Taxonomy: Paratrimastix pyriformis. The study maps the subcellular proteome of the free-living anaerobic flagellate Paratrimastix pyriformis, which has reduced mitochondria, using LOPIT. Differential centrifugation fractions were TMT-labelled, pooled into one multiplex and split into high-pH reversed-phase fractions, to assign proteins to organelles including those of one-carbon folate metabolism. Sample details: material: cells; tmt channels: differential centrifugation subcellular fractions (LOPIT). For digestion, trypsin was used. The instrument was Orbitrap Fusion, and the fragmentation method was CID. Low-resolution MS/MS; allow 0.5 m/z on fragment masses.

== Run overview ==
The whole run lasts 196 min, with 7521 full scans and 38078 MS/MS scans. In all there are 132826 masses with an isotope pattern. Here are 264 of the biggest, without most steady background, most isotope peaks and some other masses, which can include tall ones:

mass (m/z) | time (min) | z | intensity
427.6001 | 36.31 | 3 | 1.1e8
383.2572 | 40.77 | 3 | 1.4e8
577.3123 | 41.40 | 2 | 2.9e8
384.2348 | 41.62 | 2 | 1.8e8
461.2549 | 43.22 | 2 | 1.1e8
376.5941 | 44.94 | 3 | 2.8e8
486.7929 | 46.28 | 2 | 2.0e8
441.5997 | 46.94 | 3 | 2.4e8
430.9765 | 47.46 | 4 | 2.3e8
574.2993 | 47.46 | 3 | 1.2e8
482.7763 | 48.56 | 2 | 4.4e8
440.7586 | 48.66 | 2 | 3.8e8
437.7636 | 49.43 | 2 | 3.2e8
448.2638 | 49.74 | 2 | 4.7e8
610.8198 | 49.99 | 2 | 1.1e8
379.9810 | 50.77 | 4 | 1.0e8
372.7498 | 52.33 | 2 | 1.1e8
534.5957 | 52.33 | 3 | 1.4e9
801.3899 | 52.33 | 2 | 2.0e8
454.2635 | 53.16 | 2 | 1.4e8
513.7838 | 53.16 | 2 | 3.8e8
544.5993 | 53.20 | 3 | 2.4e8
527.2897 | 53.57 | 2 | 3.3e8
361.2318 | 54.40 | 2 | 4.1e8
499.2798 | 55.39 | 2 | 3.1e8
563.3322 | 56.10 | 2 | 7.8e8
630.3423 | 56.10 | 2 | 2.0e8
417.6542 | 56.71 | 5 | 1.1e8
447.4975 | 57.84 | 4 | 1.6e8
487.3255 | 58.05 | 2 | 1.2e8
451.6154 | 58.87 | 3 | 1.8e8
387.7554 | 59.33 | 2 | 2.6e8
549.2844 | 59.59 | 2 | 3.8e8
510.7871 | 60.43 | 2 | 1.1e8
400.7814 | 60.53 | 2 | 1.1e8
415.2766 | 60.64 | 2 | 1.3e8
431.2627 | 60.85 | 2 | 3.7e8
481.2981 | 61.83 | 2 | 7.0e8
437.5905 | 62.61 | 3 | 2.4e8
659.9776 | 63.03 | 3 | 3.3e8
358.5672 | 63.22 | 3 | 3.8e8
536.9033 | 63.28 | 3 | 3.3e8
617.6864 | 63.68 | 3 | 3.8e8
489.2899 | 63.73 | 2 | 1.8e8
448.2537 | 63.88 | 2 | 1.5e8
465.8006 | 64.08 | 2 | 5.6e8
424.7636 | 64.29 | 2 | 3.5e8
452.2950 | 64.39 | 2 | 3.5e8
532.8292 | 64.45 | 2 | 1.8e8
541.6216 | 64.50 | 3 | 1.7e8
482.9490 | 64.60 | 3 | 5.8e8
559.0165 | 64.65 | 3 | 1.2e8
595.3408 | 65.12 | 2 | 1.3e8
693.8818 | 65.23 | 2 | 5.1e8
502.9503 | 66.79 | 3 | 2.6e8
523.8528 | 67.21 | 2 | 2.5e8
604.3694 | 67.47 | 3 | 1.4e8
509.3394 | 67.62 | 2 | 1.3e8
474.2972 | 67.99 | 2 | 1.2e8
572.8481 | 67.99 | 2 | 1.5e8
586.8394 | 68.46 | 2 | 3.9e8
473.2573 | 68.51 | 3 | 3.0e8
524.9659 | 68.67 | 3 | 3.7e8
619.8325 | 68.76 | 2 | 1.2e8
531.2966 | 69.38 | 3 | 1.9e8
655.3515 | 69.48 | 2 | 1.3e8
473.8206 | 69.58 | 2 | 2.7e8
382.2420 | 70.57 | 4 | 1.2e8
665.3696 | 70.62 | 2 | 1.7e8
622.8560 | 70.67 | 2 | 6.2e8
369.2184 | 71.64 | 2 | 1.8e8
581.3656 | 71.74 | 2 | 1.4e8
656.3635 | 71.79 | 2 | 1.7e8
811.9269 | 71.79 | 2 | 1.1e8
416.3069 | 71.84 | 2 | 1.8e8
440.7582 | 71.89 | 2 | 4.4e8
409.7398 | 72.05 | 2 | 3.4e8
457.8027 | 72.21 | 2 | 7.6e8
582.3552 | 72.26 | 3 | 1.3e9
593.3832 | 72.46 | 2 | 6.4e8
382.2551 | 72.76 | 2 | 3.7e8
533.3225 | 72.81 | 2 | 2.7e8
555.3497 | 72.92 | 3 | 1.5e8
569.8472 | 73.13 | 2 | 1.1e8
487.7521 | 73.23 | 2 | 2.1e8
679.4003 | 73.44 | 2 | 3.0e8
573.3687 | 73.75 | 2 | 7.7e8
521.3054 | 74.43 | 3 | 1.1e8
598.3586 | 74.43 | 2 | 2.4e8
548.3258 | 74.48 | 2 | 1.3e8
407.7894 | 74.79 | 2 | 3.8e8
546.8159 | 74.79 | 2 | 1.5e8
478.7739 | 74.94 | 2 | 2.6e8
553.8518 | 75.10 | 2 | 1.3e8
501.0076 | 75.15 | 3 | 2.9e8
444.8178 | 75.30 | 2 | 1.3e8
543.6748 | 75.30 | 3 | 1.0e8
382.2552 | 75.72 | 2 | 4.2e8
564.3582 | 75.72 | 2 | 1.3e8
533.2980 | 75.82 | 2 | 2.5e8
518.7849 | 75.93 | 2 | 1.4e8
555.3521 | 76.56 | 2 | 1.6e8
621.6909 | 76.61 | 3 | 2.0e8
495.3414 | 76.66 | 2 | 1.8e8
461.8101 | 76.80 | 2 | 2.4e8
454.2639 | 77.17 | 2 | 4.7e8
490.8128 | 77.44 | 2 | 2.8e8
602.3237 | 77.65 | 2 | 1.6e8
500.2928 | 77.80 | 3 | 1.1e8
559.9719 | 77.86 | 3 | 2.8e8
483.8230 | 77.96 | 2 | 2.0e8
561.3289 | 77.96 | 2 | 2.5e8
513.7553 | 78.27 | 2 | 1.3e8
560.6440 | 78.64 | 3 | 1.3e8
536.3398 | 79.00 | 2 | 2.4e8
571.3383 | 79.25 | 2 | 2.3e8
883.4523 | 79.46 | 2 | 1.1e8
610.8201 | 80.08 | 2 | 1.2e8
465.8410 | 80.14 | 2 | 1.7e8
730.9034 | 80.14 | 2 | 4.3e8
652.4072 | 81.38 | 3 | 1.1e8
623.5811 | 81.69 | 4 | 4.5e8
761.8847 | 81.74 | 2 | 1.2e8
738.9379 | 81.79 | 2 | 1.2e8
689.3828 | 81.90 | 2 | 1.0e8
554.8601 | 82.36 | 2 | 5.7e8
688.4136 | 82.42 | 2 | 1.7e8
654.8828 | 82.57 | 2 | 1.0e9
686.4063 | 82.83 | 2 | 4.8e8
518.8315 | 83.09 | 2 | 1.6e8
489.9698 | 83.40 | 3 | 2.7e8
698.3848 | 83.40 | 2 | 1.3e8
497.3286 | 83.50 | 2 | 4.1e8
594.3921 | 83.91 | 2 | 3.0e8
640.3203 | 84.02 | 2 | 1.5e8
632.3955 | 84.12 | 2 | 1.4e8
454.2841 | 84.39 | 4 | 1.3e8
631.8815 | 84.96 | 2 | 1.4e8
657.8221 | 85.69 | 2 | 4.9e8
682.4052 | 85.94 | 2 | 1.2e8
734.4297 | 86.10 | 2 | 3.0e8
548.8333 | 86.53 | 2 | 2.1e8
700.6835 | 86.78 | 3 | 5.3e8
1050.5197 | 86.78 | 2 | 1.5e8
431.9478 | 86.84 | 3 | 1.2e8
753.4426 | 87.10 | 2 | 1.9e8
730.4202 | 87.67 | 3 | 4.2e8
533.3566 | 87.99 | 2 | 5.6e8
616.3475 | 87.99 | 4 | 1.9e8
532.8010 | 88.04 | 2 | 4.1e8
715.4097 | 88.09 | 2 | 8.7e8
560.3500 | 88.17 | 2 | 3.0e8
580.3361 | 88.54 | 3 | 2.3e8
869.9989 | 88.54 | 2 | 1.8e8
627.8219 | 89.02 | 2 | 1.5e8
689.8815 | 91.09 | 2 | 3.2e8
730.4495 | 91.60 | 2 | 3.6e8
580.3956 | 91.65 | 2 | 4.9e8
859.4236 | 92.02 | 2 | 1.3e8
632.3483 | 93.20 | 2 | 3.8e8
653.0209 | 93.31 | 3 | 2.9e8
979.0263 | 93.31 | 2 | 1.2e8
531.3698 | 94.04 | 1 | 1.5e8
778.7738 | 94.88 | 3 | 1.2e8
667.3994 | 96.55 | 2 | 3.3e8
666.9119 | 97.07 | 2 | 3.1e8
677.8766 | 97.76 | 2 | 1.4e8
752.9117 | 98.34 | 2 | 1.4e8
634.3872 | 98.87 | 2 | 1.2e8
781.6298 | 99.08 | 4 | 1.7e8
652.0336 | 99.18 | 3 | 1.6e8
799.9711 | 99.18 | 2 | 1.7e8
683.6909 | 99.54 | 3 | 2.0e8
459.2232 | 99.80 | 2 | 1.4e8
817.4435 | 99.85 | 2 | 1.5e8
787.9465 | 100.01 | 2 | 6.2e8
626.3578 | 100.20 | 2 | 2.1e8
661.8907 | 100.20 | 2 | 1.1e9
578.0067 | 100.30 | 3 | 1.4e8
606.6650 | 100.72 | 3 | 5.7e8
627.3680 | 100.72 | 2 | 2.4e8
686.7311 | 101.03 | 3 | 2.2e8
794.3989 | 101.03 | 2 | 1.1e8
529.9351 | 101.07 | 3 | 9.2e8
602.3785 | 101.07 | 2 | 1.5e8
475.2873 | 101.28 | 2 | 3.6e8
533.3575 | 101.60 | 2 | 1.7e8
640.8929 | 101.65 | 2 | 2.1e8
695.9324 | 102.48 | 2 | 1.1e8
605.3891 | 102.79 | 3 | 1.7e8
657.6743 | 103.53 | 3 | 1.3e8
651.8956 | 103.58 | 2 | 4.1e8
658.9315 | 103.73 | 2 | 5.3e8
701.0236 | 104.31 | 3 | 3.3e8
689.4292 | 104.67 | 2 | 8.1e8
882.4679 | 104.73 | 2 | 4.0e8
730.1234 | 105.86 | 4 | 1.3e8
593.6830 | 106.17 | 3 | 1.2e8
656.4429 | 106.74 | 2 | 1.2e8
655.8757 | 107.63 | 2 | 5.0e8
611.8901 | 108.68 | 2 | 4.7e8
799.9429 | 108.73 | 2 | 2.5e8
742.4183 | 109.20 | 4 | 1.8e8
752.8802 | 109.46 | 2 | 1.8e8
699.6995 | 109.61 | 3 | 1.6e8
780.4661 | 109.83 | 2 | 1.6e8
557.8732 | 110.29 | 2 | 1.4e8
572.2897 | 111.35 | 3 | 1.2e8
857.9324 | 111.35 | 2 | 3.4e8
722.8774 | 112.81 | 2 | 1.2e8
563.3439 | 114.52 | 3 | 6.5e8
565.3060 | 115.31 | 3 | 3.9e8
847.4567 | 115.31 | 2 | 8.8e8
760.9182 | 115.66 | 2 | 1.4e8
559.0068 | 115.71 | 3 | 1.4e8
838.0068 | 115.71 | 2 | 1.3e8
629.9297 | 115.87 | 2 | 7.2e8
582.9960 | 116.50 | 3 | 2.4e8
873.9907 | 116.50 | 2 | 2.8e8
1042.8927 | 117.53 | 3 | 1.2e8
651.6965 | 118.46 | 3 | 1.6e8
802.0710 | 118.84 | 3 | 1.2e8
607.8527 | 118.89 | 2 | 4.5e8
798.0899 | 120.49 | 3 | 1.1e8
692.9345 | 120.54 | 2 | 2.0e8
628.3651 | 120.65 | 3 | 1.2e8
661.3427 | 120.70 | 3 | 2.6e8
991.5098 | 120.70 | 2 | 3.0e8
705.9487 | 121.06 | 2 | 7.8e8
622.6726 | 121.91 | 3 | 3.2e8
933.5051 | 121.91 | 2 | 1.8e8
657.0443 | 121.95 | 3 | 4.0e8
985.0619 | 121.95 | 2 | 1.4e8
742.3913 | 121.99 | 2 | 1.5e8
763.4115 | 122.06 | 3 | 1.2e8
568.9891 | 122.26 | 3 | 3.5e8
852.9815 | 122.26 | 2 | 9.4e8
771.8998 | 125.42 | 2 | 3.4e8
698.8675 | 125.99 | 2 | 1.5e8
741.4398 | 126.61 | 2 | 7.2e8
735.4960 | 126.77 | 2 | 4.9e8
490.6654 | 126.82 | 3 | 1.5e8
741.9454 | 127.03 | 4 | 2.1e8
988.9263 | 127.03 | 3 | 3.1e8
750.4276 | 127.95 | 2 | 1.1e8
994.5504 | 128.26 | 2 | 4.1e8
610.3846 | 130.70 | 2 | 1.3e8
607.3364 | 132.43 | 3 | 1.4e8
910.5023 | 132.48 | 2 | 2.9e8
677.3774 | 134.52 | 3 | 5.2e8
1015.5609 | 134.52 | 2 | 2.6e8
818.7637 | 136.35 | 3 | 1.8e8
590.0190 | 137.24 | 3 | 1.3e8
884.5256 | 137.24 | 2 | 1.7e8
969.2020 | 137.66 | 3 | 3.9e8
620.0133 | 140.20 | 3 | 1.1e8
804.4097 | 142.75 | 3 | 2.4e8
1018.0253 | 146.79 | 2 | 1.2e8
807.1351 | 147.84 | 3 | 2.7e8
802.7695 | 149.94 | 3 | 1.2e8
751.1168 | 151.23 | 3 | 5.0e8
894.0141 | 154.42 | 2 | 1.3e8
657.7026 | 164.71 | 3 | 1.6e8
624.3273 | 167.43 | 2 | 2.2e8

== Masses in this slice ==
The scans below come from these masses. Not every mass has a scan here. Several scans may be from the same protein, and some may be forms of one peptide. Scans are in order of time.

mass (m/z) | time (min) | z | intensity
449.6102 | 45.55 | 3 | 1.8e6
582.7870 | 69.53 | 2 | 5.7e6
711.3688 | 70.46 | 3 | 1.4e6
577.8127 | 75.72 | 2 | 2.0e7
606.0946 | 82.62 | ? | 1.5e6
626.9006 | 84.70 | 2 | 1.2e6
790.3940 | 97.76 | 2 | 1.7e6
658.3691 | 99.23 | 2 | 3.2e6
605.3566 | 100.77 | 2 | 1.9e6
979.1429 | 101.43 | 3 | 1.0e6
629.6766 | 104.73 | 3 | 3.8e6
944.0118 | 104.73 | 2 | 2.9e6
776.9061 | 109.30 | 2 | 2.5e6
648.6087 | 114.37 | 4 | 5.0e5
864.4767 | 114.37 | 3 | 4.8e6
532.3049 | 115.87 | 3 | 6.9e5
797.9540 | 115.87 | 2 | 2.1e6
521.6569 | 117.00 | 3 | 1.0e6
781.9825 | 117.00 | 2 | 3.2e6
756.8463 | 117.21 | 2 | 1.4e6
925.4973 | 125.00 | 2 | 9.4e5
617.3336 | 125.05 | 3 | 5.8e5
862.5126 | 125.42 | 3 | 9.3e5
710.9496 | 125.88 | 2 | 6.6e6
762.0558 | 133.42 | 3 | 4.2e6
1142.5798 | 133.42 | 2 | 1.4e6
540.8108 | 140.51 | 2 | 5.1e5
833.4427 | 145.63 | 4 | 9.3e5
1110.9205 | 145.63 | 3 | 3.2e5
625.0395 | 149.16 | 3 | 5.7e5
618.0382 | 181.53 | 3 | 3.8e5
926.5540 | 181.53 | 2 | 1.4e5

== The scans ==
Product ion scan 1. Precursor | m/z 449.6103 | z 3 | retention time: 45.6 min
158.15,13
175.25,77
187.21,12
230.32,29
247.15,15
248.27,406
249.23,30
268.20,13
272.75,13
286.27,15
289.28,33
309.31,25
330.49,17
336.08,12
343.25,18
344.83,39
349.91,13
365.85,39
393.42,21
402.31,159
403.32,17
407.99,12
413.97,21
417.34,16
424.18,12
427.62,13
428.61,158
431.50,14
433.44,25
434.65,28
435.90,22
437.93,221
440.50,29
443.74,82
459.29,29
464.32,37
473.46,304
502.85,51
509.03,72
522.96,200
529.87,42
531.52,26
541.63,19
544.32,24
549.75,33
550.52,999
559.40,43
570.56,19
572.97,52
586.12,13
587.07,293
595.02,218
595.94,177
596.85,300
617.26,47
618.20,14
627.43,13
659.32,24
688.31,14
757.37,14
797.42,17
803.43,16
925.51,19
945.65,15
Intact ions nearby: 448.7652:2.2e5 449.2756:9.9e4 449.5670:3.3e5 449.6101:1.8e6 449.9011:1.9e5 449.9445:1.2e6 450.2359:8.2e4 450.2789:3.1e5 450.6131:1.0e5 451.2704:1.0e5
Proposed peptide: [TMT6plex]-TK[TMT6plex]GEANLR
Conf.: fair
Close rivals: none
Matched peaks: 175.25 (y1), 402.31 (y3), 659.32 (y6), 509.03 (y7(2+)), 344.83 (b2(2+)), 437.93 (b4(2+)), 587.07 (b7(2+)), 473.46 (y4 or b5(2+)), 443.74 (precursor-18(3+)), 403.32 (y3 iso1)

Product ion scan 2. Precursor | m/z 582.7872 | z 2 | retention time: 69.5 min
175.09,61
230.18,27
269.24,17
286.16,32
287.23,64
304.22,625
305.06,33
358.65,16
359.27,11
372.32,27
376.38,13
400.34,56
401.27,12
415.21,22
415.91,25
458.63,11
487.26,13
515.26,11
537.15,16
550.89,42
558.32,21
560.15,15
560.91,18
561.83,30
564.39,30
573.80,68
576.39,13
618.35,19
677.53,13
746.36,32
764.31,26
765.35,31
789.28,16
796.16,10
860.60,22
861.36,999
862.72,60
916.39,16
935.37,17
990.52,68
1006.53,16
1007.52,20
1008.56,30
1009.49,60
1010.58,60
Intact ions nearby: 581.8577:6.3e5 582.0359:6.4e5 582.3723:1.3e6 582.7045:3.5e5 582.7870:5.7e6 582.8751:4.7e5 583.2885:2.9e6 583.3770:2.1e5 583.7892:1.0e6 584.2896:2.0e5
Proposed peptide: [TMT6plex]-GIWC[Carbamidomethyl]DER
Conf.: fair
Close rivals: none
Matched peaks: 175.09 (y1), 304.22 (y2), 765.35 (y5), 287.23 (b1), 400.34 (b2), 746.36 (b4), 861.36 (b5), 990.52 (b6), 286.16 (y2-18), 372.32 (a2), 558.32 (a3), 573.80 (precursor-18(2+))

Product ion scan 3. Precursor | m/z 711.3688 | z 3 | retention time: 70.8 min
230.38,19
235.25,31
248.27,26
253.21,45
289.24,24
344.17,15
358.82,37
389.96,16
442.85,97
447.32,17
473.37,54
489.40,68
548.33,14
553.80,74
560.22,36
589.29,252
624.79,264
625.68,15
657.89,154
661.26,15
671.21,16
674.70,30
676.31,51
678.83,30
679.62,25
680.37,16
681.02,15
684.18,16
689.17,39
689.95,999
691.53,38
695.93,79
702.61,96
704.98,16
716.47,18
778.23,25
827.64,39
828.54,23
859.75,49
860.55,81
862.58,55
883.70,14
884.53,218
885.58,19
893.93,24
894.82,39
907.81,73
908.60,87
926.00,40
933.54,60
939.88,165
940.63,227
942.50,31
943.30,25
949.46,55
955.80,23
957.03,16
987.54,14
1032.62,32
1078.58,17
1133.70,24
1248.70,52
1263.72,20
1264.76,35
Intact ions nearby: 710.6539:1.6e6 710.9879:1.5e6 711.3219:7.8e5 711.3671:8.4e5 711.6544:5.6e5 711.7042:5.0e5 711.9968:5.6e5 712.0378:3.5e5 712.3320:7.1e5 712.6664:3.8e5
Proposed peptide: [TMT6plex]-M[Oxidation]EAEAEAEAAPAPATAK[TMT6plex]
Conf.: good
Close rivals: none
Matched peaks: 358.82 (y5(2+)), 884.53 (y7), 442.85 (y7(2+)), 553.80 (b8(2+)), 589.29 (b9(2+)), 1248.70 (b10), 624.79 (b10(2+)), 949.46 (a7), 885.58 (y7 iso1)

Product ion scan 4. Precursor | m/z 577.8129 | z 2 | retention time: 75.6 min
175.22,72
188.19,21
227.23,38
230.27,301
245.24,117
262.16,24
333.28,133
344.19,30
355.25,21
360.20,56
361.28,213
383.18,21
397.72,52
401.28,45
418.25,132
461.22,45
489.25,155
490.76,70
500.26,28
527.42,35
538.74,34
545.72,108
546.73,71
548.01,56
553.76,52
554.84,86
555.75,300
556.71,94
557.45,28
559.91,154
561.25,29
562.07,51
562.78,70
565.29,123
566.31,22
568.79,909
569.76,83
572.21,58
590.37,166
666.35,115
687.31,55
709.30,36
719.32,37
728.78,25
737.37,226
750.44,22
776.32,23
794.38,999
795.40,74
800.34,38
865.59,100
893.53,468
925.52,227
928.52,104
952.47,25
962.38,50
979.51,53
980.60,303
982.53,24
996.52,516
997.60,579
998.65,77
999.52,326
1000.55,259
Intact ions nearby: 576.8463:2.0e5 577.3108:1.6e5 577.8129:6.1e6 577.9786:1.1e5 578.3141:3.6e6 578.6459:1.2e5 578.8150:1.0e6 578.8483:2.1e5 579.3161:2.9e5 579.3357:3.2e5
Proposed peptide: [TMT6plex]-MGATFGVSR
Conf.: firm
Close rivals: none
Matched peaks: 175.22 (y1), 262.16 (y2), 565.29 (y5), 666.35 (y6), 794.38 (y8), 489.25 (b3), 590.37 (b4), 893.53 (b7), 980.60 (b8), 344.19 (y3-17), 333.28 (a1), 461.22 (a3), 952.47 (a8), 361.28 (y3 or b1), 418.25 (b2 or y4), 737.37 (y7 or b5), 568.79 (precursor-18(2+)), 566.31 (y5 iso1), 795.40 (y8 iso1)

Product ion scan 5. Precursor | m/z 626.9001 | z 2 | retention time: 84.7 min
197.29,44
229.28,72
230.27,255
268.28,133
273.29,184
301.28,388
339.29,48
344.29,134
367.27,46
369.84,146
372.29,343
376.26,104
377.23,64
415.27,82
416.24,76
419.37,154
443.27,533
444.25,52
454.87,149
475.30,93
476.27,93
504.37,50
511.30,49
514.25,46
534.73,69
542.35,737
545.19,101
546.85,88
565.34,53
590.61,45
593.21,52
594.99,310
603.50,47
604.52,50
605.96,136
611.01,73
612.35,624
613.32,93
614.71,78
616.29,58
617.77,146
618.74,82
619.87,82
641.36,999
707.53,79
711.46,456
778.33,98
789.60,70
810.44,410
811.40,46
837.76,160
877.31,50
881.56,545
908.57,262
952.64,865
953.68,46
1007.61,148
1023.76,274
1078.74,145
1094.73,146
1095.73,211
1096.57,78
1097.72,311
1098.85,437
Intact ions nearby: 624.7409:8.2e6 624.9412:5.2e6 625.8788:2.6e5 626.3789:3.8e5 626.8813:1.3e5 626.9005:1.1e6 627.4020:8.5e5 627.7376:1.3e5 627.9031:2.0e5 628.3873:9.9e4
Proposed peptide: [TMT6plex]-AAAVVPVAVAR
Conf.: firm
Close rivals: none
Matched peaks: 416.24 (y4), 612.35 (y6), 711.46 (y7), 810.44 (y8), 881.56 (y9), 952.64 (y10), 301.28 (b1), 372.29 (b2), 443.27 (b3), 542.35 (b4), 641.36 (b5), 908.57 (b8), 1007.61 (b9), 1078.74 (b10), 273.29 (a1), 344.29 (a2), 415.27 (a3), 617.77 (precursor-18(2+)), 444.25 (b3 iso1), 613.32 (y6 iso1), 811.40 (y8 iso1), 953.68 (y10 iso1)

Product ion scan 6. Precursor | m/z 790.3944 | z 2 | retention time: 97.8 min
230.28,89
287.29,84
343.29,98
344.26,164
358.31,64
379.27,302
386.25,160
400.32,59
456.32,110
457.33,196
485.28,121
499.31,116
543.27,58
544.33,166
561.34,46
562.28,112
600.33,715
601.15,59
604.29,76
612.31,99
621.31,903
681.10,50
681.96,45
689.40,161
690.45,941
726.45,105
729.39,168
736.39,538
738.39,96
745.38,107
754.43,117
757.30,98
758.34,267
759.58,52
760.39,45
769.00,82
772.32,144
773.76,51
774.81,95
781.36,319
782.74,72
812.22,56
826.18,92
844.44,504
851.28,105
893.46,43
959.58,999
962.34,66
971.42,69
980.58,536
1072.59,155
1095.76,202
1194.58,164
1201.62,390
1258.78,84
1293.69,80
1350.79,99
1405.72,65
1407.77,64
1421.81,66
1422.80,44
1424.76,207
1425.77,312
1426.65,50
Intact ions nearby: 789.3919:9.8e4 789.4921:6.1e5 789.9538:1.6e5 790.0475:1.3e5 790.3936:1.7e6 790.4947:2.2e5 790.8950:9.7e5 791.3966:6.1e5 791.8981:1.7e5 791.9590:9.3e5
Proposed peptide: [TMT6plex]-GVVDEDDIEGFR
Conf.: firm
Close rivals: none
Matched peaks: 379.27 (y3), 621.31 (y5), 736.39 (y6), 851.28 (y7), 980.58 (y8), 1194.58 (y10), 1293.69 (y11), 287.29 (b1), 386.25 (b2), 485.28 (b3), 600.33 (b4), 729.39 (b5), 844.44 (b6), 959.58 (b7), 1072.59 (b8), 1201.62 (b9), 1405.72 (b11), 604.29 (y5-17), 962.34 (y8-18), 358.31 (a2), 457.33 (a3), 781.36 (precursor-18(2+)), 601.15 (b4 iso1)

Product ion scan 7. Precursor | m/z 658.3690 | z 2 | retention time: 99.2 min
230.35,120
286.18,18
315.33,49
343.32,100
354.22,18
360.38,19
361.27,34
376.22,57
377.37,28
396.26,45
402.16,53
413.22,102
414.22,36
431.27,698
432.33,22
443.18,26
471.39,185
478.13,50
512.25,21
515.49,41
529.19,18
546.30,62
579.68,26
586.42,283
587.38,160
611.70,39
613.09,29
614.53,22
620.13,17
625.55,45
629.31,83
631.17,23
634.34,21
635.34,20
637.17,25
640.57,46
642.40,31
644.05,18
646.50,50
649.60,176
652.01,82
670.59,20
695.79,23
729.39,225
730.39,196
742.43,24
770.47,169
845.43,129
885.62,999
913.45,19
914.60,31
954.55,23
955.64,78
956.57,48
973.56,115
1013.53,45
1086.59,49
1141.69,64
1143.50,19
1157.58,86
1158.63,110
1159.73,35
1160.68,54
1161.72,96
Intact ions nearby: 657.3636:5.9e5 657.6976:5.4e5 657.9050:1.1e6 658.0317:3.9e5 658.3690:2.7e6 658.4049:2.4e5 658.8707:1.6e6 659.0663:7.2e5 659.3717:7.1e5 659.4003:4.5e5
Proposed peptide: [TMT6plex]-LQWLDQQR
Conf.: good
Close rivals: none
Matched peaks: 431.27 (y3), 546.30 (y4), 845.43 (y6), 973.56 (y7), 343.32 (b1), 471.39 (b2), 770.47 (b4), 885.62 (b5), 1013.53 (b6), 1141.69 (b7), 286.18 (y2-17), 413.22 (y3-18), 642.40 (y5-17), 315.33 (a1), 629.31 (a3), 649.60 (precursor-18(2+)), 432.33 (y3 iso1)

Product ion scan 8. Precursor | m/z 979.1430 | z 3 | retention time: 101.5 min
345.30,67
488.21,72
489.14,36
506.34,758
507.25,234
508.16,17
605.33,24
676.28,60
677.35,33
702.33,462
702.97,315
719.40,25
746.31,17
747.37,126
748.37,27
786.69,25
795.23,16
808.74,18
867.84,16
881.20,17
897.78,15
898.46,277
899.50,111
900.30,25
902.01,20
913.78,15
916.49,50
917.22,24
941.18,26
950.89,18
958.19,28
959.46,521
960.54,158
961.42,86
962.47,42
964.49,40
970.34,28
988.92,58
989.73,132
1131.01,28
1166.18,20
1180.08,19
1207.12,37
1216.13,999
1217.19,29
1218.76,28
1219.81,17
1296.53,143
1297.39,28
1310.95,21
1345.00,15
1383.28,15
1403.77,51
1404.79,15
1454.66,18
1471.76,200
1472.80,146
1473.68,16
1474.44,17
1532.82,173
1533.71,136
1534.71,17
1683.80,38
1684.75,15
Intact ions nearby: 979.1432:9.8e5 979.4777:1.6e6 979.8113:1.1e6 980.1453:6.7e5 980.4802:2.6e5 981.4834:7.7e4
Proposed peptide: [TMT6plex]-DPYAAPDPYTPDPYARPPTDPYAR
Conf.: good
Close rivals: none
Matched peaks: 506.34 (y4), 916.49 (y8), 1403.77 (y12), 702.33 (y12(2+)), 988.92 (y17(2+)), 1296.53 (y23(2+)), 345.30 (b1), 605.33 (b3), 676.28 (b4), 747.37 (b5), 959.46 (b7), 1532.82 (b12), 488.21 (y4-18), 898.46 (y8-18), 719.40 (a5), 507.25 (y4 iso1), 677.35 (b4 iso1), 748.37 (b5 iso1), 899.50 (y8-18 iso1), 960.54 (b7 iso1), 1404.79 (y12 iso1), 1533.71 (b12 iso1)

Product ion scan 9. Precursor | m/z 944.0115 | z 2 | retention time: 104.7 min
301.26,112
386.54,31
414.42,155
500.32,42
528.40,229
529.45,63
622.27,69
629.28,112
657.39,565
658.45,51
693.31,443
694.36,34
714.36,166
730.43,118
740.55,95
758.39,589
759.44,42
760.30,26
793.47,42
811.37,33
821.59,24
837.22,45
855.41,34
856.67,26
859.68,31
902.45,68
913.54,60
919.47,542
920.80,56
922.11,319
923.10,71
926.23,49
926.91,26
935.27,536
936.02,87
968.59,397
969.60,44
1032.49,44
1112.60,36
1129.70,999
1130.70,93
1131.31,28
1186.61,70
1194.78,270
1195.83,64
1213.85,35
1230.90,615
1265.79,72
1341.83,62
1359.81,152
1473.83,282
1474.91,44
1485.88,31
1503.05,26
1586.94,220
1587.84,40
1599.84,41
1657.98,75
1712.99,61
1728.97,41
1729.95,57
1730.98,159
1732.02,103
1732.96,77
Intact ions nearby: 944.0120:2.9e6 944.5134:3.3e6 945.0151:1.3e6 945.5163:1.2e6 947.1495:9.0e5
Proposed peptide: [TMT6plex]-ALNETPLPEAGYNLR
Conf.: firm
Close rivals: none
Matched peaks: 622.27 (y5), 693.31 (y6), 919.47 (y8), 1032.49 (y9), 1129.70 (y10), 1230.90 (y11), 1359.81 (y12), 1473.83 (y13), 1586.94 (y14), 301.26 (b1), 414.42 (b2), 528.40 (b3), 657.39 (b4), 758.39 (b5), 855.41 (b6), 968.59 (b7), 1194.78 (b9), 1265.79 (b10), 1485.88 (b12), 1599.84 (b13), 1712.99 (b14), 902.45 (y8-17), 1112.60 (y10-17), 1341.83 (y12-18), 740.55 (b5-18), 500.32 (a3), 730.43 (a5), 935.27 (precursor-18(2+)), 529.45 (b3 iso1), 658.45 (b4 iso1), 694.36 (y6 iso1), 759.44 (b5 iso1), 969.60 (b7 iso1), 1130.70 (y10 iso1), 1195.83 (b9 iso1), 1474.91 (y13 iso1), 1587.84 (y14 iso1)

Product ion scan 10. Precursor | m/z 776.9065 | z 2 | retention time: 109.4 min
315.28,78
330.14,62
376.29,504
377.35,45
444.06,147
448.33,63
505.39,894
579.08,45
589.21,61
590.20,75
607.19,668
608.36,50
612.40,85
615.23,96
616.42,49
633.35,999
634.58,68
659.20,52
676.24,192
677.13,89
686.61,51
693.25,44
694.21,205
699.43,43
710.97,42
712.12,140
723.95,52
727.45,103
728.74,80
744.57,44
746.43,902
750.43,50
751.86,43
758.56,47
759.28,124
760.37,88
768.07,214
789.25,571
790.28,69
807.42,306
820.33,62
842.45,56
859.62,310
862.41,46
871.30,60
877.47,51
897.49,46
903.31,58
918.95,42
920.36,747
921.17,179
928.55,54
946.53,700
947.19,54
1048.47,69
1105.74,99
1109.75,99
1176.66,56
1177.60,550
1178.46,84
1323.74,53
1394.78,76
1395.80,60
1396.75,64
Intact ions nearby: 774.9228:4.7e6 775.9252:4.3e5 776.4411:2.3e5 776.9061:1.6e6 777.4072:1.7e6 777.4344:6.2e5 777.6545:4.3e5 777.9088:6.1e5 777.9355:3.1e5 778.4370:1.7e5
Proposed peptide: [Acetyl]-SAENYSLLQEK[TMT6plex]
Conf.: firm
Close rivals: none
Matched peaks: 376.29 (y1), 505.39 (y2), 633.35 (y3), 746.43 (y4), 859.62 (y5), 946.53 (y6), 1109.75 (y7), 612.40 (y8(2+)), 330.14 (b3), 444.06 (b4), 607.19 (b5), 694.21 (b6), 807.42 (b7), 920.36 (b8), 1048.47 (b9), 1177.60 (b10), 615.23 (y3-18), 842.45 (y5-17), 928.55 (y6-18), 589.21 (b5-18), 590.20 (b5-17), 676.24 (b6-18), 789.25 (b7-18), 903.31 (b8-17), 768.07 (precursor-18(2+)), 377.35 (y1 iso1), 608.36 (b5 iso1), 677.13 (b6-18 iso1), 921.17 (b8 iso1), 1178.46 (b10 iso1)

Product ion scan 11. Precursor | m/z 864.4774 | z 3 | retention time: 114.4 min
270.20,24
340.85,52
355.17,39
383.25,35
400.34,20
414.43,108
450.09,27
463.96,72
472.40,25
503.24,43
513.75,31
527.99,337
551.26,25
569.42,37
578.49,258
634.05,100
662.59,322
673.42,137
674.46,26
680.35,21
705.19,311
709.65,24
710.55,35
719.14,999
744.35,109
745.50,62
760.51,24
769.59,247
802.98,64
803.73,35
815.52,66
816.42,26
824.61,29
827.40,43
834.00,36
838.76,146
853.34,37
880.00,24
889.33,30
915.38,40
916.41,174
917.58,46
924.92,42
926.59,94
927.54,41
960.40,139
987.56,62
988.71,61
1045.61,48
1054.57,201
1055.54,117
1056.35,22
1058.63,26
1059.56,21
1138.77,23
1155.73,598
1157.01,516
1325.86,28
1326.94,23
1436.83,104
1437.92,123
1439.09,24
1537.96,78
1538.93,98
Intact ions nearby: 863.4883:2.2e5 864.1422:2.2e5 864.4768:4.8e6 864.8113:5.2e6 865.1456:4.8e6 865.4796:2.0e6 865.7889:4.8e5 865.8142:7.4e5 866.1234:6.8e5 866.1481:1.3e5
Proposed peptide: [TMT6plex]-IAHEFVQPDGLPAATAAGINTIR
Conf.: firm
Close rivals: none
Matched peaks: 503.24 (y4), 673.42 (y6), 744.35 (y7), 815.52 (y8), 916.41 (y9), 987.56 (y10), 1058.63 (y11), 1155.73 (y12), 578.49 (y12(2+)), 1325.86 (y14), 1537.96 (y16), 769.59 (y16(2+)), 551.26 (b3), 680.35 (b4), 340.85 (b4(2+)), 827.40 (b5), 926.59 (b6), 463.96 (b6(2+)), 1054.57 (b7), 527.99 (b7(2+)), 634.05 (b9(2+)), 662.59 (b10(2+)), 1436.83 (b11), 719.14 (b11(2+)), 802.98 (b13(2+)), 838.76 (b14(2+)), 889.33 (b15(2+)), 960.40 (b17(2+)), 270.20 (y2-18), 760.51 (y16-18(2+)), 414.43 (b2 or b5(2+)), 674.46 (y6 iso1), 745.50 (y7 iso1), 816.42 (y8 iso1), 917.58 (y9 iso1), 927.54 (b6 iso1), 1055.54 (b7 iso1), 1059.56 (y11 iso1), 1326.94 (y14 iso1)

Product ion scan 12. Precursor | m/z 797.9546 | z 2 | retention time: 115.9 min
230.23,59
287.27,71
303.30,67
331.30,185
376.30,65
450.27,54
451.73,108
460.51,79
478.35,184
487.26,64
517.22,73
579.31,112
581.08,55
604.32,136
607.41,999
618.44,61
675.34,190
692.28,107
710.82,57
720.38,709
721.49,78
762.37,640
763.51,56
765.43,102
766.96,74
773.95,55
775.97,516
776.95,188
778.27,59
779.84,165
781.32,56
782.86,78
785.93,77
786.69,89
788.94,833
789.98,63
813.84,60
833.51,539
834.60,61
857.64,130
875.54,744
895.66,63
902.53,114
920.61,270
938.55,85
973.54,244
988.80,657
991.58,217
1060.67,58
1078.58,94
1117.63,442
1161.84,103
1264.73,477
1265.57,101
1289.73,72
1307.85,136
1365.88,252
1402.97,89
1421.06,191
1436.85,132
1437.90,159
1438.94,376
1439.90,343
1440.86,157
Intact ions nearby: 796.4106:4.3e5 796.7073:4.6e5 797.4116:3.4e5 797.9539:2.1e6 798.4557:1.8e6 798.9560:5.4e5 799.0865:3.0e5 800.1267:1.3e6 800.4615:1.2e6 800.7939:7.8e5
Proposed peptide: [TMT6plex]-TFEILSASTQLR
Conf.: firm
Close rivals: none
Matched peaks: 517.22 (y4), 604.32 (y5), 675.34 (y6), 762.37 (y7), 875.54 (y8), 988.80 (y9), 1117.63 (y10), 1264.73 (y11), 331.30 (b1), 478.35 (b2), 607.41 (b3), 720.38 (b4), 833.51 (b5), 920.61 (b6), 991.58 (b7), 1078.58 (b8), 1307.85 (b10), 902.53 (b6-18), 973.54 (b7-18), 1060.67 (b8-18), 1289.73 (b10-18), 303.30 (a1), 450.27 (a2), 579.31 (a3), 788.94 (precursor-18(2+)), 721.49 (b4 iso1), 763.51 (y7 iso1), 834.60 (b5 iso1), 1265.57 (y11 iso1)

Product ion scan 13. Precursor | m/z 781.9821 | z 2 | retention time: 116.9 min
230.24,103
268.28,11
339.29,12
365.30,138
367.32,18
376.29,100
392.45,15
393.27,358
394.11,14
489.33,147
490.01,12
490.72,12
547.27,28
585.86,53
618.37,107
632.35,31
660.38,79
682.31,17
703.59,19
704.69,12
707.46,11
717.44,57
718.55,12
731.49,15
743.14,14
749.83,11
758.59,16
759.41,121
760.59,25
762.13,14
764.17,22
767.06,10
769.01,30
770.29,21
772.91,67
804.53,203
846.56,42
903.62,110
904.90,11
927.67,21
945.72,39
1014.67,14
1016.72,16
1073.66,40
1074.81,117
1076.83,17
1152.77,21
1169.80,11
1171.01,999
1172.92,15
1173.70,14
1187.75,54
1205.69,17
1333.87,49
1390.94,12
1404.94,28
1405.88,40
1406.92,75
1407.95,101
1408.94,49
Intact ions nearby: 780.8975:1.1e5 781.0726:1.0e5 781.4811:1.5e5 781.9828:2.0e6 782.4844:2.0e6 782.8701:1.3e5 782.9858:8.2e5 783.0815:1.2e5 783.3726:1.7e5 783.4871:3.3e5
Proposed peptide: [TMT6plex]-YPGLVSVELK[TMT6plex]
Conf.: firm
Close rivals: none
Matched peaks: 376.29 (y1), 489.33 (y2), 618.37 (y3), 717.44 (y4), 804.53 (y5), 903.62 (y6), 1073.66 (y8), 585.86 (y9(2+)), 393.27 (b1), 547.27 (b3), 660.38 (b4), 759.41 (b5), 846.56 (b6), 945.72 (b7), 1074.81 (b8), 1187.75 (b9), 1152.77 (y9-18), 927.67 (b7-18), 365.30 (a1), 632.35 (a4), 772.91 (precursor-18(2+)), 394.11 (b1 iso1), 718.55 (y4 iso1), 760.59 (b5 iso1)

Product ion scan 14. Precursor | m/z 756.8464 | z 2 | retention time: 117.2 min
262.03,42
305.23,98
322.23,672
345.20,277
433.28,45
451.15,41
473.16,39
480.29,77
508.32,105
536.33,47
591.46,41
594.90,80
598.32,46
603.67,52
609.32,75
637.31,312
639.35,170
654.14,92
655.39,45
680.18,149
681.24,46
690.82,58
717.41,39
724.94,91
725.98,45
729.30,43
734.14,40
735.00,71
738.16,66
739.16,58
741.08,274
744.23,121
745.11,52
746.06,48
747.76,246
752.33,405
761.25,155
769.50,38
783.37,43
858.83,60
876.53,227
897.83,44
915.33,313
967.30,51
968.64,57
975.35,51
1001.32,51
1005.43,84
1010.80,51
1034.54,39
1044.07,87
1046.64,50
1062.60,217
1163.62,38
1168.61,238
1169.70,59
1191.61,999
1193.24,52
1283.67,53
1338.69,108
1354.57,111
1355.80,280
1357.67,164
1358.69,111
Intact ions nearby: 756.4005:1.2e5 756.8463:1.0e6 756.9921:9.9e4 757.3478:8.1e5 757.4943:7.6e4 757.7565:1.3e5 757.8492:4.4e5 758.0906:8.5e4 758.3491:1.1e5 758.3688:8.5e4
Proposed peptide: [TMT6plex]-DYEDYFEFR
Conf.: firm
Close rivals: none
Matched peaks: 322.23 (y2), 451.15 (y3), 598.32 (y4), 761.25 (y5), 876.53 (y6), 1005.43 (y7), 1168.61 (y8), 345.20 (b1), 508.32 (b2), 637.31 (b3), 752.33 (b4), 915.33 (b5), 1062.60 (b6), 1191.61 (b7), 1338.69 (b8), 305.23 (y2-17), 433.28 (y3-18), 480.29 (a2), 609.32 (a3), 1034.54 (a6), 1163.62 (a7), 747.76 (precursor-18(2+)), 1169.70 (y8 iso1)

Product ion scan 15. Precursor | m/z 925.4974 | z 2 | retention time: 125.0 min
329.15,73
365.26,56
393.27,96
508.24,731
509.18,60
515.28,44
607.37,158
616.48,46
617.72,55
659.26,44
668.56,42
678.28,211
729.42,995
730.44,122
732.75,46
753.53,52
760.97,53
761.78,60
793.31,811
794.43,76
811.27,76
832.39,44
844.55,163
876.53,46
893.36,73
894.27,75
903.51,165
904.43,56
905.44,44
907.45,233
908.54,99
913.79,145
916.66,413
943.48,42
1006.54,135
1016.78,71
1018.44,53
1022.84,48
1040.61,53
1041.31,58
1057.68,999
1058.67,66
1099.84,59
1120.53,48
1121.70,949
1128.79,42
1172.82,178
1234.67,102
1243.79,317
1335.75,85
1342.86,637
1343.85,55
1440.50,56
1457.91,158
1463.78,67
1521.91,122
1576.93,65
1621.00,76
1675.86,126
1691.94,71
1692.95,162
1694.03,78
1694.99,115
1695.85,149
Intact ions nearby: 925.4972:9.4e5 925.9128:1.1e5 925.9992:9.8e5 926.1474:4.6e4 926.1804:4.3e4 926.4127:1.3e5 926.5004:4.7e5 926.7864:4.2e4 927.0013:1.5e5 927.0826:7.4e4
Proposed peptide: [TMT6plex]-YDVADNVDLTQIVR
Conf.: firm
Close rivals: none
Matched peaks: 515.28 (y4), 616.48 (y5), 729.42 (y6), 844.55 (y7), 943.48 (y8), 1057.68 (y9), 1172.82 (y10), 1243.79 (y11), 1342.86 (y12), 1457.91 (y13), 393.27 (b1), 508.24 (b2), 607.37 (b3), 678.28 (b4), 793.31 (b5), 907.45 (b6), 1006.54 (b7), 1121.70 (b8), 1234.67 (b9), 1335.75 (b10), 1463.78 (b11), 1576.93 (b12), 1675.86 (b13), 1040.61 (y9-17), 365.26 (a1), 916.66 (precursor-18(2+)), 509.18 (b2 iso1), 730.44 (y6 iso1), 794.43 (b5 iso1), 908.54 (b6 iso1), 1058.67 (y9 iso1), 1343.85 (y12 iso1)

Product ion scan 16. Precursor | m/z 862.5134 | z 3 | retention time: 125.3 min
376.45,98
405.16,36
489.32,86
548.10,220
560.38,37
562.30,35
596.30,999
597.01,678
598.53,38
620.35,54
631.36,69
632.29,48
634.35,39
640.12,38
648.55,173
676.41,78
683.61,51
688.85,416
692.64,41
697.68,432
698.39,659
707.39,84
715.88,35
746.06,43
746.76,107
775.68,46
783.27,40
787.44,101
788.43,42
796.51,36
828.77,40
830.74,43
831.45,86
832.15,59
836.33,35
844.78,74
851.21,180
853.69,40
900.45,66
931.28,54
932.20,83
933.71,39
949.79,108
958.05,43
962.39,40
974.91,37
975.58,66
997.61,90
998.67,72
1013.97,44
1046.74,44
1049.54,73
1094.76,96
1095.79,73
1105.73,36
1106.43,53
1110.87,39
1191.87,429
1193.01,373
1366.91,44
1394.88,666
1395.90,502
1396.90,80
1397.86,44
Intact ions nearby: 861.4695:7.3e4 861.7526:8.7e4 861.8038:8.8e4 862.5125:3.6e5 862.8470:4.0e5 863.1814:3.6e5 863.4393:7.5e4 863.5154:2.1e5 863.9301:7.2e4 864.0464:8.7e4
Proposed peptide: [TMT6plex]-SRPYLFSNTVPPPIVGAALK[TMT6plex]
Conf.: firm
Close rivals: none
Matched peaks: 376.45 (y1), 489.32 (y2), 560.38 (y3), 631.36 (y4), 787.44 (y6), 997.61 (y8), 1094.76 (y9), 548.10 (y9(2+)), 1191.87 (y10), 596.30 (y10(2+)), 648.55 (b9(2+)), 1394.88 (b10), 697.68 (b10(2+)), 746.76 (b11(2+)), 949.79 (b15(2+)), 1105.73 (b19(2+)), 975.58 (b6-18), 688.85 (y5 or b10-18(2+)), 788.43 (y6 iso1), 998.67 (y8 iso1), 1095.79 (y9 iso1), 1193.01 (y10 iso1), 1395.90 (b10 iso1)

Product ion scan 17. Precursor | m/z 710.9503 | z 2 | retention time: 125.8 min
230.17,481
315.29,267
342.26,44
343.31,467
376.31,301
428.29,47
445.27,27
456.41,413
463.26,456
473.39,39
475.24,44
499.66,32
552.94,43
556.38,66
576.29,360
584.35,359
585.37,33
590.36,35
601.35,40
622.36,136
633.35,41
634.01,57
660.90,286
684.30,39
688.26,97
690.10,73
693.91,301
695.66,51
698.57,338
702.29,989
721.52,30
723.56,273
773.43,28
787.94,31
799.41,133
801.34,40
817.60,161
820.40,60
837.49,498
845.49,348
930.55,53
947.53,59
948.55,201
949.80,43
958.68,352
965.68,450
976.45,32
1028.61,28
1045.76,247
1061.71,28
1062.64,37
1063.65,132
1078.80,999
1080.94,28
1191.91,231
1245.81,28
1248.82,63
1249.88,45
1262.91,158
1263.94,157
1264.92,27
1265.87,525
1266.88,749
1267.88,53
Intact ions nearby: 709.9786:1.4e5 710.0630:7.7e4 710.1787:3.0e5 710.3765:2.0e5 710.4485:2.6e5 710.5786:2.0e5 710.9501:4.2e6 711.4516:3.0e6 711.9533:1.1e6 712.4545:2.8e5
Proposed peptide: [TMT6plex]-ILQNFLSK[TMT6plex]
Conf.: firm
Close rivals: none
Matched peaks: 376.31 (y1), 463.26 (y2), 576.29 (y3), 723.56 (y4), 837.49 (y5), 965.68 (y6), 1078.80 (y7), 343.31 (b1), 456.41 (b2), 584.35 (b3), 698.57 (b4), 845.49 (b5), 958.68 (b6), 1045.76 (b7), 445.27 (y2-18), 947.53 (y6-18), 948.55 (y6-17), 1061.71 (y7-17), 1028.61 (b7-17), 315.29 (a1), 428.29 (a2), 556.38 (a3), 817.60 (a5), 702.29 (precursor-18(2+)), 585.37 (b3 iso1)

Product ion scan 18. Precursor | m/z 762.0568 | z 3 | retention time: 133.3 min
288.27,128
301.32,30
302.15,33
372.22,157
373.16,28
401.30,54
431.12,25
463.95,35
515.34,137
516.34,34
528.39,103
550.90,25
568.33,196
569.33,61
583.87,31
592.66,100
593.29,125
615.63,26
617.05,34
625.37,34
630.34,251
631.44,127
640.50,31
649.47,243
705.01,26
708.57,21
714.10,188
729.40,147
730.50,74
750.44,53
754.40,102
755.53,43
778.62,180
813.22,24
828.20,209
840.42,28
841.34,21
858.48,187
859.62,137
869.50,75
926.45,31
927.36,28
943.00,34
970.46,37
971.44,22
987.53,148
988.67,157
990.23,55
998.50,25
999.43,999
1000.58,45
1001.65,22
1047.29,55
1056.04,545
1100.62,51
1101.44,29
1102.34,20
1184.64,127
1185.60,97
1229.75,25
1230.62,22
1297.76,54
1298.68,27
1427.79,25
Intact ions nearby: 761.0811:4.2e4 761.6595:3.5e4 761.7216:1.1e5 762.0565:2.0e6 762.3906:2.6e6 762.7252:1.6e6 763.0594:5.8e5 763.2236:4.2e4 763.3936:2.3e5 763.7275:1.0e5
Proposed peptide: [TMT6plex]-AAPVGEDGEELEEVDNLLR
Conf.: firm
Close rivals: none
Matched peaks: 288.27 (y2), 401.30 (y3), 515.34 (y4), 630.34 (y5), 729.40 (y6), 858.48 (y7), 987.53 (y8), 1100.62 (y9), 550.90 (y9(2+)), 1229.75 (y10), 708.57 (y12(2+)), 301.32 (b1), 372.22 (b2), 568.33 (b4), 625.37 (b5), 754.40 (b6), 869.50 (b7), 926.45 (b8), 528.39 (b9(2+)), 1184.64 (b10), 593.29 (b10(2+)), 1297.76 (b11), 649.47 (b11(2+)), 714.10 (b12(2+)), 778.62 (b13(2+)), 828.20 (b14(2+)), 999.43 (b17(2+)), 840.42 (y7-18), 970.46 (y8-17), 583.87 (b10-18(2+)), 640.50 (b11-18(2+)), 705.01 (b12-18(2+)), 373.16 (b2 iso1), 516.34 (y4 iso1), 569.33 (b4 iso1), 631.44 (y5 iso1), 730.50 (y6 iso1), 755.53 (b6 iso1), 971.44 (y8-17 iso1), 1101.44 (y9 iso1), 1185.60 (b10 iso1), 1230.62 (y10 iso1), 1298.68 (b11 iso1)

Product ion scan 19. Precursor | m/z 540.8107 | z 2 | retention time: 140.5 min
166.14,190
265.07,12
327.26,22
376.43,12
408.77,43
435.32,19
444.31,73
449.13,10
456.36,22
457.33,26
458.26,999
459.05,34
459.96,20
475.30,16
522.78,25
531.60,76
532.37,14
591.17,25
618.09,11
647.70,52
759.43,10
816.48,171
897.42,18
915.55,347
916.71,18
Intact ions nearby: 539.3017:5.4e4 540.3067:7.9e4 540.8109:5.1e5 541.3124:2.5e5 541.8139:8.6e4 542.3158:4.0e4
Proposed peptide: [TMT6plex]-LISTDGVF
Conf.: firm
Close rivals: none
Matched peaks: 166.14 (y1), 456.36 (b2), 759.43 (b5), 816.48 (b6), 915.55 (b7), 916.71 (b7 iso1)

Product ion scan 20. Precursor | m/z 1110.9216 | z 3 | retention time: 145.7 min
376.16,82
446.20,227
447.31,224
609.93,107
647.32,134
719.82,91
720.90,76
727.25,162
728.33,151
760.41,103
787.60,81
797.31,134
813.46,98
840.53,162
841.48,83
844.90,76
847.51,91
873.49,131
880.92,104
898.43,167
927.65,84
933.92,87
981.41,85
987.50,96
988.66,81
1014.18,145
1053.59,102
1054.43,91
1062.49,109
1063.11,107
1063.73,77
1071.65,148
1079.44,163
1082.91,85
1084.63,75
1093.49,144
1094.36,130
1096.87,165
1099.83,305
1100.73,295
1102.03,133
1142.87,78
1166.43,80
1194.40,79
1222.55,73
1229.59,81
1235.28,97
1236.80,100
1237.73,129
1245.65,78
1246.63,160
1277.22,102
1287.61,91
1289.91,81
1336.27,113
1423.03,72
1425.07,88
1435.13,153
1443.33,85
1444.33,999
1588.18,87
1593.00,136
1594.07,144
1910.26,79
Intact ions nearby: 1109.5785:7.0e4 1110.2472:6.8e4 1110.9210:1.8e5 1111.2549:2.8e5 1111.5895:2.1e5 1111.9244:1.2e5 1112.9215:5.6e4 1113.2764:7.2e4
Proposed peptide: [TMT6plex]-TDPALIFC[Carbamidomethyl]SNNYLGLADHPEIIEAAK[TMT6plex]
Conf.: firm
Close rivals: none
Matched peaks: 376.16 (y1), 647.32 (y4), 760.41 (y5), 873.49 (y6), 1099.83 (y8), 1236.80 (y9), 1423.03 (y11), 1593.00 (y13), 797.31 (y13(2+)), 446.20 (b2), 727.25 (b5), 840.53 (b6), 987.50 (b7), 898.43 (b14(2+)), 1229.59 (b20(2+)), 1277.22 (b21-18(2+)), 841.48 (b6 iso1), 1594.07 (y13 iso1)

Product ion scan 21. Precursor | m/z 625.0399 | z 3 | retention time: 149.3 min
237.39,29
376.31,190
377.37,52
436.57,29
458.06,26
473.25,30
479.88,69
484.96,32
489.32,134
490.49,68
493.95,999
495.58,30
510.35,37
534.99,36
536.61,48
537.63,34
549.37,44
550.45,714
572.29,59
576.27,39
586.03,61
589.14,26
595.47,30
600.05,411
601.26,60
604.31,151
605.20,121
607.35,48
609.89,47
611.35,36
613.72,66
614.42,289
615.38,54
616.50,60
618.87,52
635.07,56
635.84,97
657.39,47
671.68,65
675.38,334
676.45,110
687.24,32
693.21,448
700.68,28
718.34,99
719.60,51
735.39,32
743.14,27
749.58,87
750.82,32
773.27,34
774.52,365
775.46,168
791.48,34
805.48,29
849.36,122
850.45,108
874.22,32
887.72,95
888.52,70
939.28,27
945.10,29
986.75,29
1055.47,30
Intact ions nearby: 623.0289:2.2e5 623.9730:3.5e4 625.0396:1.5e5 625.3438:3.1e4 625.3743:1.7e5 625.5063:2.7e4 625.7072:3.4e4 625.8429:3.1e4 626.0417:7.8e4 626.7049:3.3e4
Proposed peptide: [TMT6plex]-DLLFMHIVADLK[TMT6plex]
Conf.: firm
Close rivals: none
Matched peaks: 376.31 (y1), 489.32 (y2), 604.31 (y3), 675.38 (y4), 774.52 (y5), 887.72 (y6), 718.34 (b4), 849.36 (b5), 493.95 (b6(2+)), 550.45 (b7(2+)), 600.05 (b8(2+)), 635.84 (b9(2+)), 693.21 (b10(2+)), 749.58 (b11(2+)), 657.39 (y4-18), 377.37 (y1 iso1), 676.45 (y4 iso1), 775.46 (y5 iso1)

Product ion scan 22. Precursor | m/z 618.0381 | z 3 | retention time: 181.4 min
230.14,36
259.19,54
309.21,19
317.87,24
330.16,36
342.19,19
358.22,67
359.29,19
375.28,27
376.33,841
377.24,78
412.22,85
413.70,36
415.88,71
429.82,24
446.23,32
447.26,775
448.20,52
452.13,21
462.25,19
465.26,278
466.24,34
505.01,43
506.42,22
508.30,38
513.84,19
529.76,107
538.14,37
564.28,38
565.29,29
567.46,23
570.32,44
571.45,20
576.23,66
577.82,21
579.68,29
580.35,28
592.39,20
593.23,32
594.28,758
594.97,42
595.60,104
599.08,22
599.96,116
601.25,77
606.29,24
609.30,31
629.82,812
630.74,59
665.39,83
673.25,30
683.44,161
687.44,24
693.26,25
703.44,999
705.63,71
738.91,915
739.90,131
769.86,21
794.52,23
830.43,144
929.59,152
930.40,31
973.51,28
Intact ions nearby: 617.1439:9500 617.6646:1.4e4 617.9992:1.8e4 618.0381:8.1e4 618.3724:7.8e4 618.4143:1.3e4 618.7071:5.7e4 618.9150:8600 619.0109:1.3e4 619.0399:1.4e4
Proposed peptide: [TMT6plex]-NLLIFVEEAFAK[TMT6plex]
Conf.: firm
Close rivals: none
Matched peaks: 376.33 (y1), 447.26 (y2), 665.39 (y4), 794.52 (y5), 570.32 (b3), 683.44 (b4), 830.43 (b5), 929.59 (b6), 465.26 (b6(2+)), 529.76 (b7(2+)), 629.82 (b9(2+)), 703.44 (b10(2+)), 738.91 (b11(2+)), 358.22 (y1-18), 594.28 (y3 or b8(2+)), 359.29 (y1-18 iso1), 377.24 (y1 iso1), 448.20 (y2 iso1), 571.45 (b3 iso1), 930.40 (b6 iso1)

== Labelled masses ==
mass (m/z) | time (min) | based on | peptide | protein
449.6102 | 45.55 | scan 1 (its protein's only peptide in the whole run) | [TMT6plex]-TK[TMT6plex]GEANLR (uncertain) | Uncharacterized protein (A0ABQ8UH43), if the peptide is right (rests on one peptide)
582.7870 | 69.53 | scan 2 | [TMT6plex]-GIWC[Carbamidomethyl]DER (uncertain) | Protein SDA1 (A0ABQ8UTD5), if the peptide is right
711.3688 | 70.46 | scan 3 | [TMT6plex]-M[Oxidation]EAEAEAEAAPAPATAK[TMT6plex] | Protein SDA1 (A0ABQ8UTD5)
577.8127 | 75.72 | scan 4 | [TMT6plex]-MGATFGVSR | Transmembrane protein (A0ABQ8UTR9)
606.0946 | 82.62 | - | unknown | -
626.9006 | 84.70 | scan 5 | [TMT6plex]-AAAVVPVAVAR | Uncharacterized protein (A0ABQ8U8I2)
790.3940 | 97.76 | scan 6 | [TMT6plex]-GVVDEDDIEGFR | Protein SDA1 (A0ABQ8UTD5)
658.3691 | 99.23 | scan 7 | [TMT6plex]-LQWLDQQR | Uncharacterized protein (A0ABQ8U8I2)
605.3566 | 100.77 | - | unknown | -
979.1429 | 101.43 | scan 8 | [TMT6plex]-DPYAAPDPYTPDPYARPPTDPYAR | RRM domain-containing protein (A0ABQ8UNL8)
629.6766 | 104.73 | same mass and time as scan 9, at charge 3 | [TMT6plex]-ALNETPLPEAGYNLR | RRM domain-containing protein (A0ABQ8UNL8)
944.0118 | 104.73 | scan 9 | [TMT6plex]-ALNETPLPEAGYNLR | RRM domain-containing protein (A0ABQ8UNL8)
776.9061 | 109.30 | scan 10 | [Acetyl]-SAENYSLLQEK[TMT6plex] | Protein SDA1 (A0ABQ8UTD5)
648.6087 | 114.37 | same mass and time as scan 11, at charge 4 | [TMT6plex]-IAHEFVQPDGLPAATAAGINTIR | Protein SDA1 (A0ABQ8UTD5)
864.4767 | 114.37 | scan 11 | [TMT6plex]-IAHEFVQPDGLPAATAAGINTIR | Protein SDA1 (A0ABQ8UTD5)
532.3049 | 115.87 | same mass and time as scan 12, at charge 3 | [TMT6plex]-TFEILSASTQLR | Glycine C-acetyltransferase (A0ABQ8UQ35)
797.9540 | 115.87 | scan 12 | [TMT6plex]-TFEILSASTQLR | Glycine C-acetyltransferase (A0ABQ8UQ35)
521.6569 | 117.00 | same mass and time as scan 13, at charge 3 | [TMT6plex]-YPGLVSVELK[TMT6plex] | RRM domain-containing protein (A0ABQ8UNL8)
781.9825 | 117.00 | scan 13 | [TMT6plex]-YPGLVSVELK[TMT6plex] | RRM domain-containing protein (A0ABQ8UNL8)
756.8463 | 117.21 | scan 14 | [TMT6plex]-DYEDYFEFR | AAA+ ATPase domain-containing protein (A0ABQ8UIB8)
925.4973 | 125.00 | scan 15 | [TMT6plex]-YDVADNVDLTQIVR | AAA+ ATPase domain-containing protein (A0ABQ8UIB8)
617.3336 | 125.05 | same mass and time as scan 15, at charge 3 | [TMT6plex]-YDVADNVDLTQIVR | AAA+ ATPase domain-containing protein (A0ABQ8UIB8)
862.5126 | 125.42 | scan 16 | [TMT6plex]-SRPYLFSNTVPPPIVGAALK[TMT6plex] | Glycine C-acetyltransferase (A0ABQ8UQ35)
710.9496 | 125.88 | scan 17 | [TMT6plex]-ILQNFLSK[TMT6plex] | Protein SDA1 (A0ABQ8UTD5)
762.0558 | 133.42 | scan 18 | [TMT6plex]-AAPVGEDGEELEEVDNLLR | Protein SDA1 (A0ABQ8UTD5)
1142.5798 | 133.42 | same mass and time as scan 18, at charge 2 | [TMT6plex]-AAPVGEDGEELEEVDNLLR | Protein SDA1 (A0ABQ8UTD5)
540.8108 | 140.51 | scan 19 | [TMT6plex]-LISTDGVF | Glycine C-acetyltransferase (A0ABQ8UQ35)
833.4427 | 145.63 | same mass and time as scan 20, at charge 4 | [TMT6plex]-TDPALIFC[Carbamidomethyl]SNNYLGLADHPEIIEAAK[TMT6plex] | Glycine C-acetyltransferase (A0ABQ8UQ35)
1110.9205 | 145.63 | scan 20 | [TMT6plex]-TDPALIFC[Carbamidomethyl]SNNYLGLADHPEIIEAAK[TMT6plex] | Glycine C-acetyltransferase (A0ABQ8UQ35)
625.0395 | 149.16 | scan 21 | [TMT6plex]-DLLFMHIVADLK[TMT6plex] | Protein SDA1 (A0ABQ8UTD5)
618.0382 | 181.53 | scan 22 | [TMT6plex]-NLLIFVEEAFAK[TMT6plex] | Transmembrane protein (A0ABQ8UTR9)
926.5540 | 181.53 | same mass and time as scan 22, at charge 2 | [TMT6plex]-NLLIFVEEAFAK[TMT6plex] | Transmembrane protein (A0ABQ8UTR9)

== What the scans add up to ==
- Scans 3, 6, 10, 11, 17, 18 and 21: 7 peptides of Protein SDA1 (PAPYR_3715, A0ABQ8UTD5). These scans cover residues 2-12, 127-138, 152-159, 384-406, 501-519, 638-654 and 697-708 of its 813 residues. Scan 2 may belong here too.
- Scans 4 and 22: 2 peptides of Transmembrane protein (PAPYR_1423, A0ABQ8UTR9). These scans cover residues 104-112 and 157-168 of its 537 residues.
- Scans 5 and 7: 2 peptides of Uncharacterized protein (PAPYR_9373, A0ABQ8U8I2). These scans cover residues 222-229 and 285-295 of its 371 residues.
- Scans 8, 9 and 13: 3 peptides of RRM domain-containing protein (PAPYR_3030, A0ABQ8UNL8). These scans cover residues 134-157, 303-312 and 461-475 of its 1155 residues.
- Scans 12, 16, 19 and 20: 4 peptides of Glycine C-acetyltransferase (PAPYR_2308, A0ABQ8UQ35). These scans cover residues 41-66, 175-182 and 266-297 of its 400 residues.
- Scans 14 and 15: 2 peptides of AAA+ ATPase domain-containing protein (PAPYR_7459, A0ABQ8UIB8). These scans cover residues 235-257 of its 998 residues.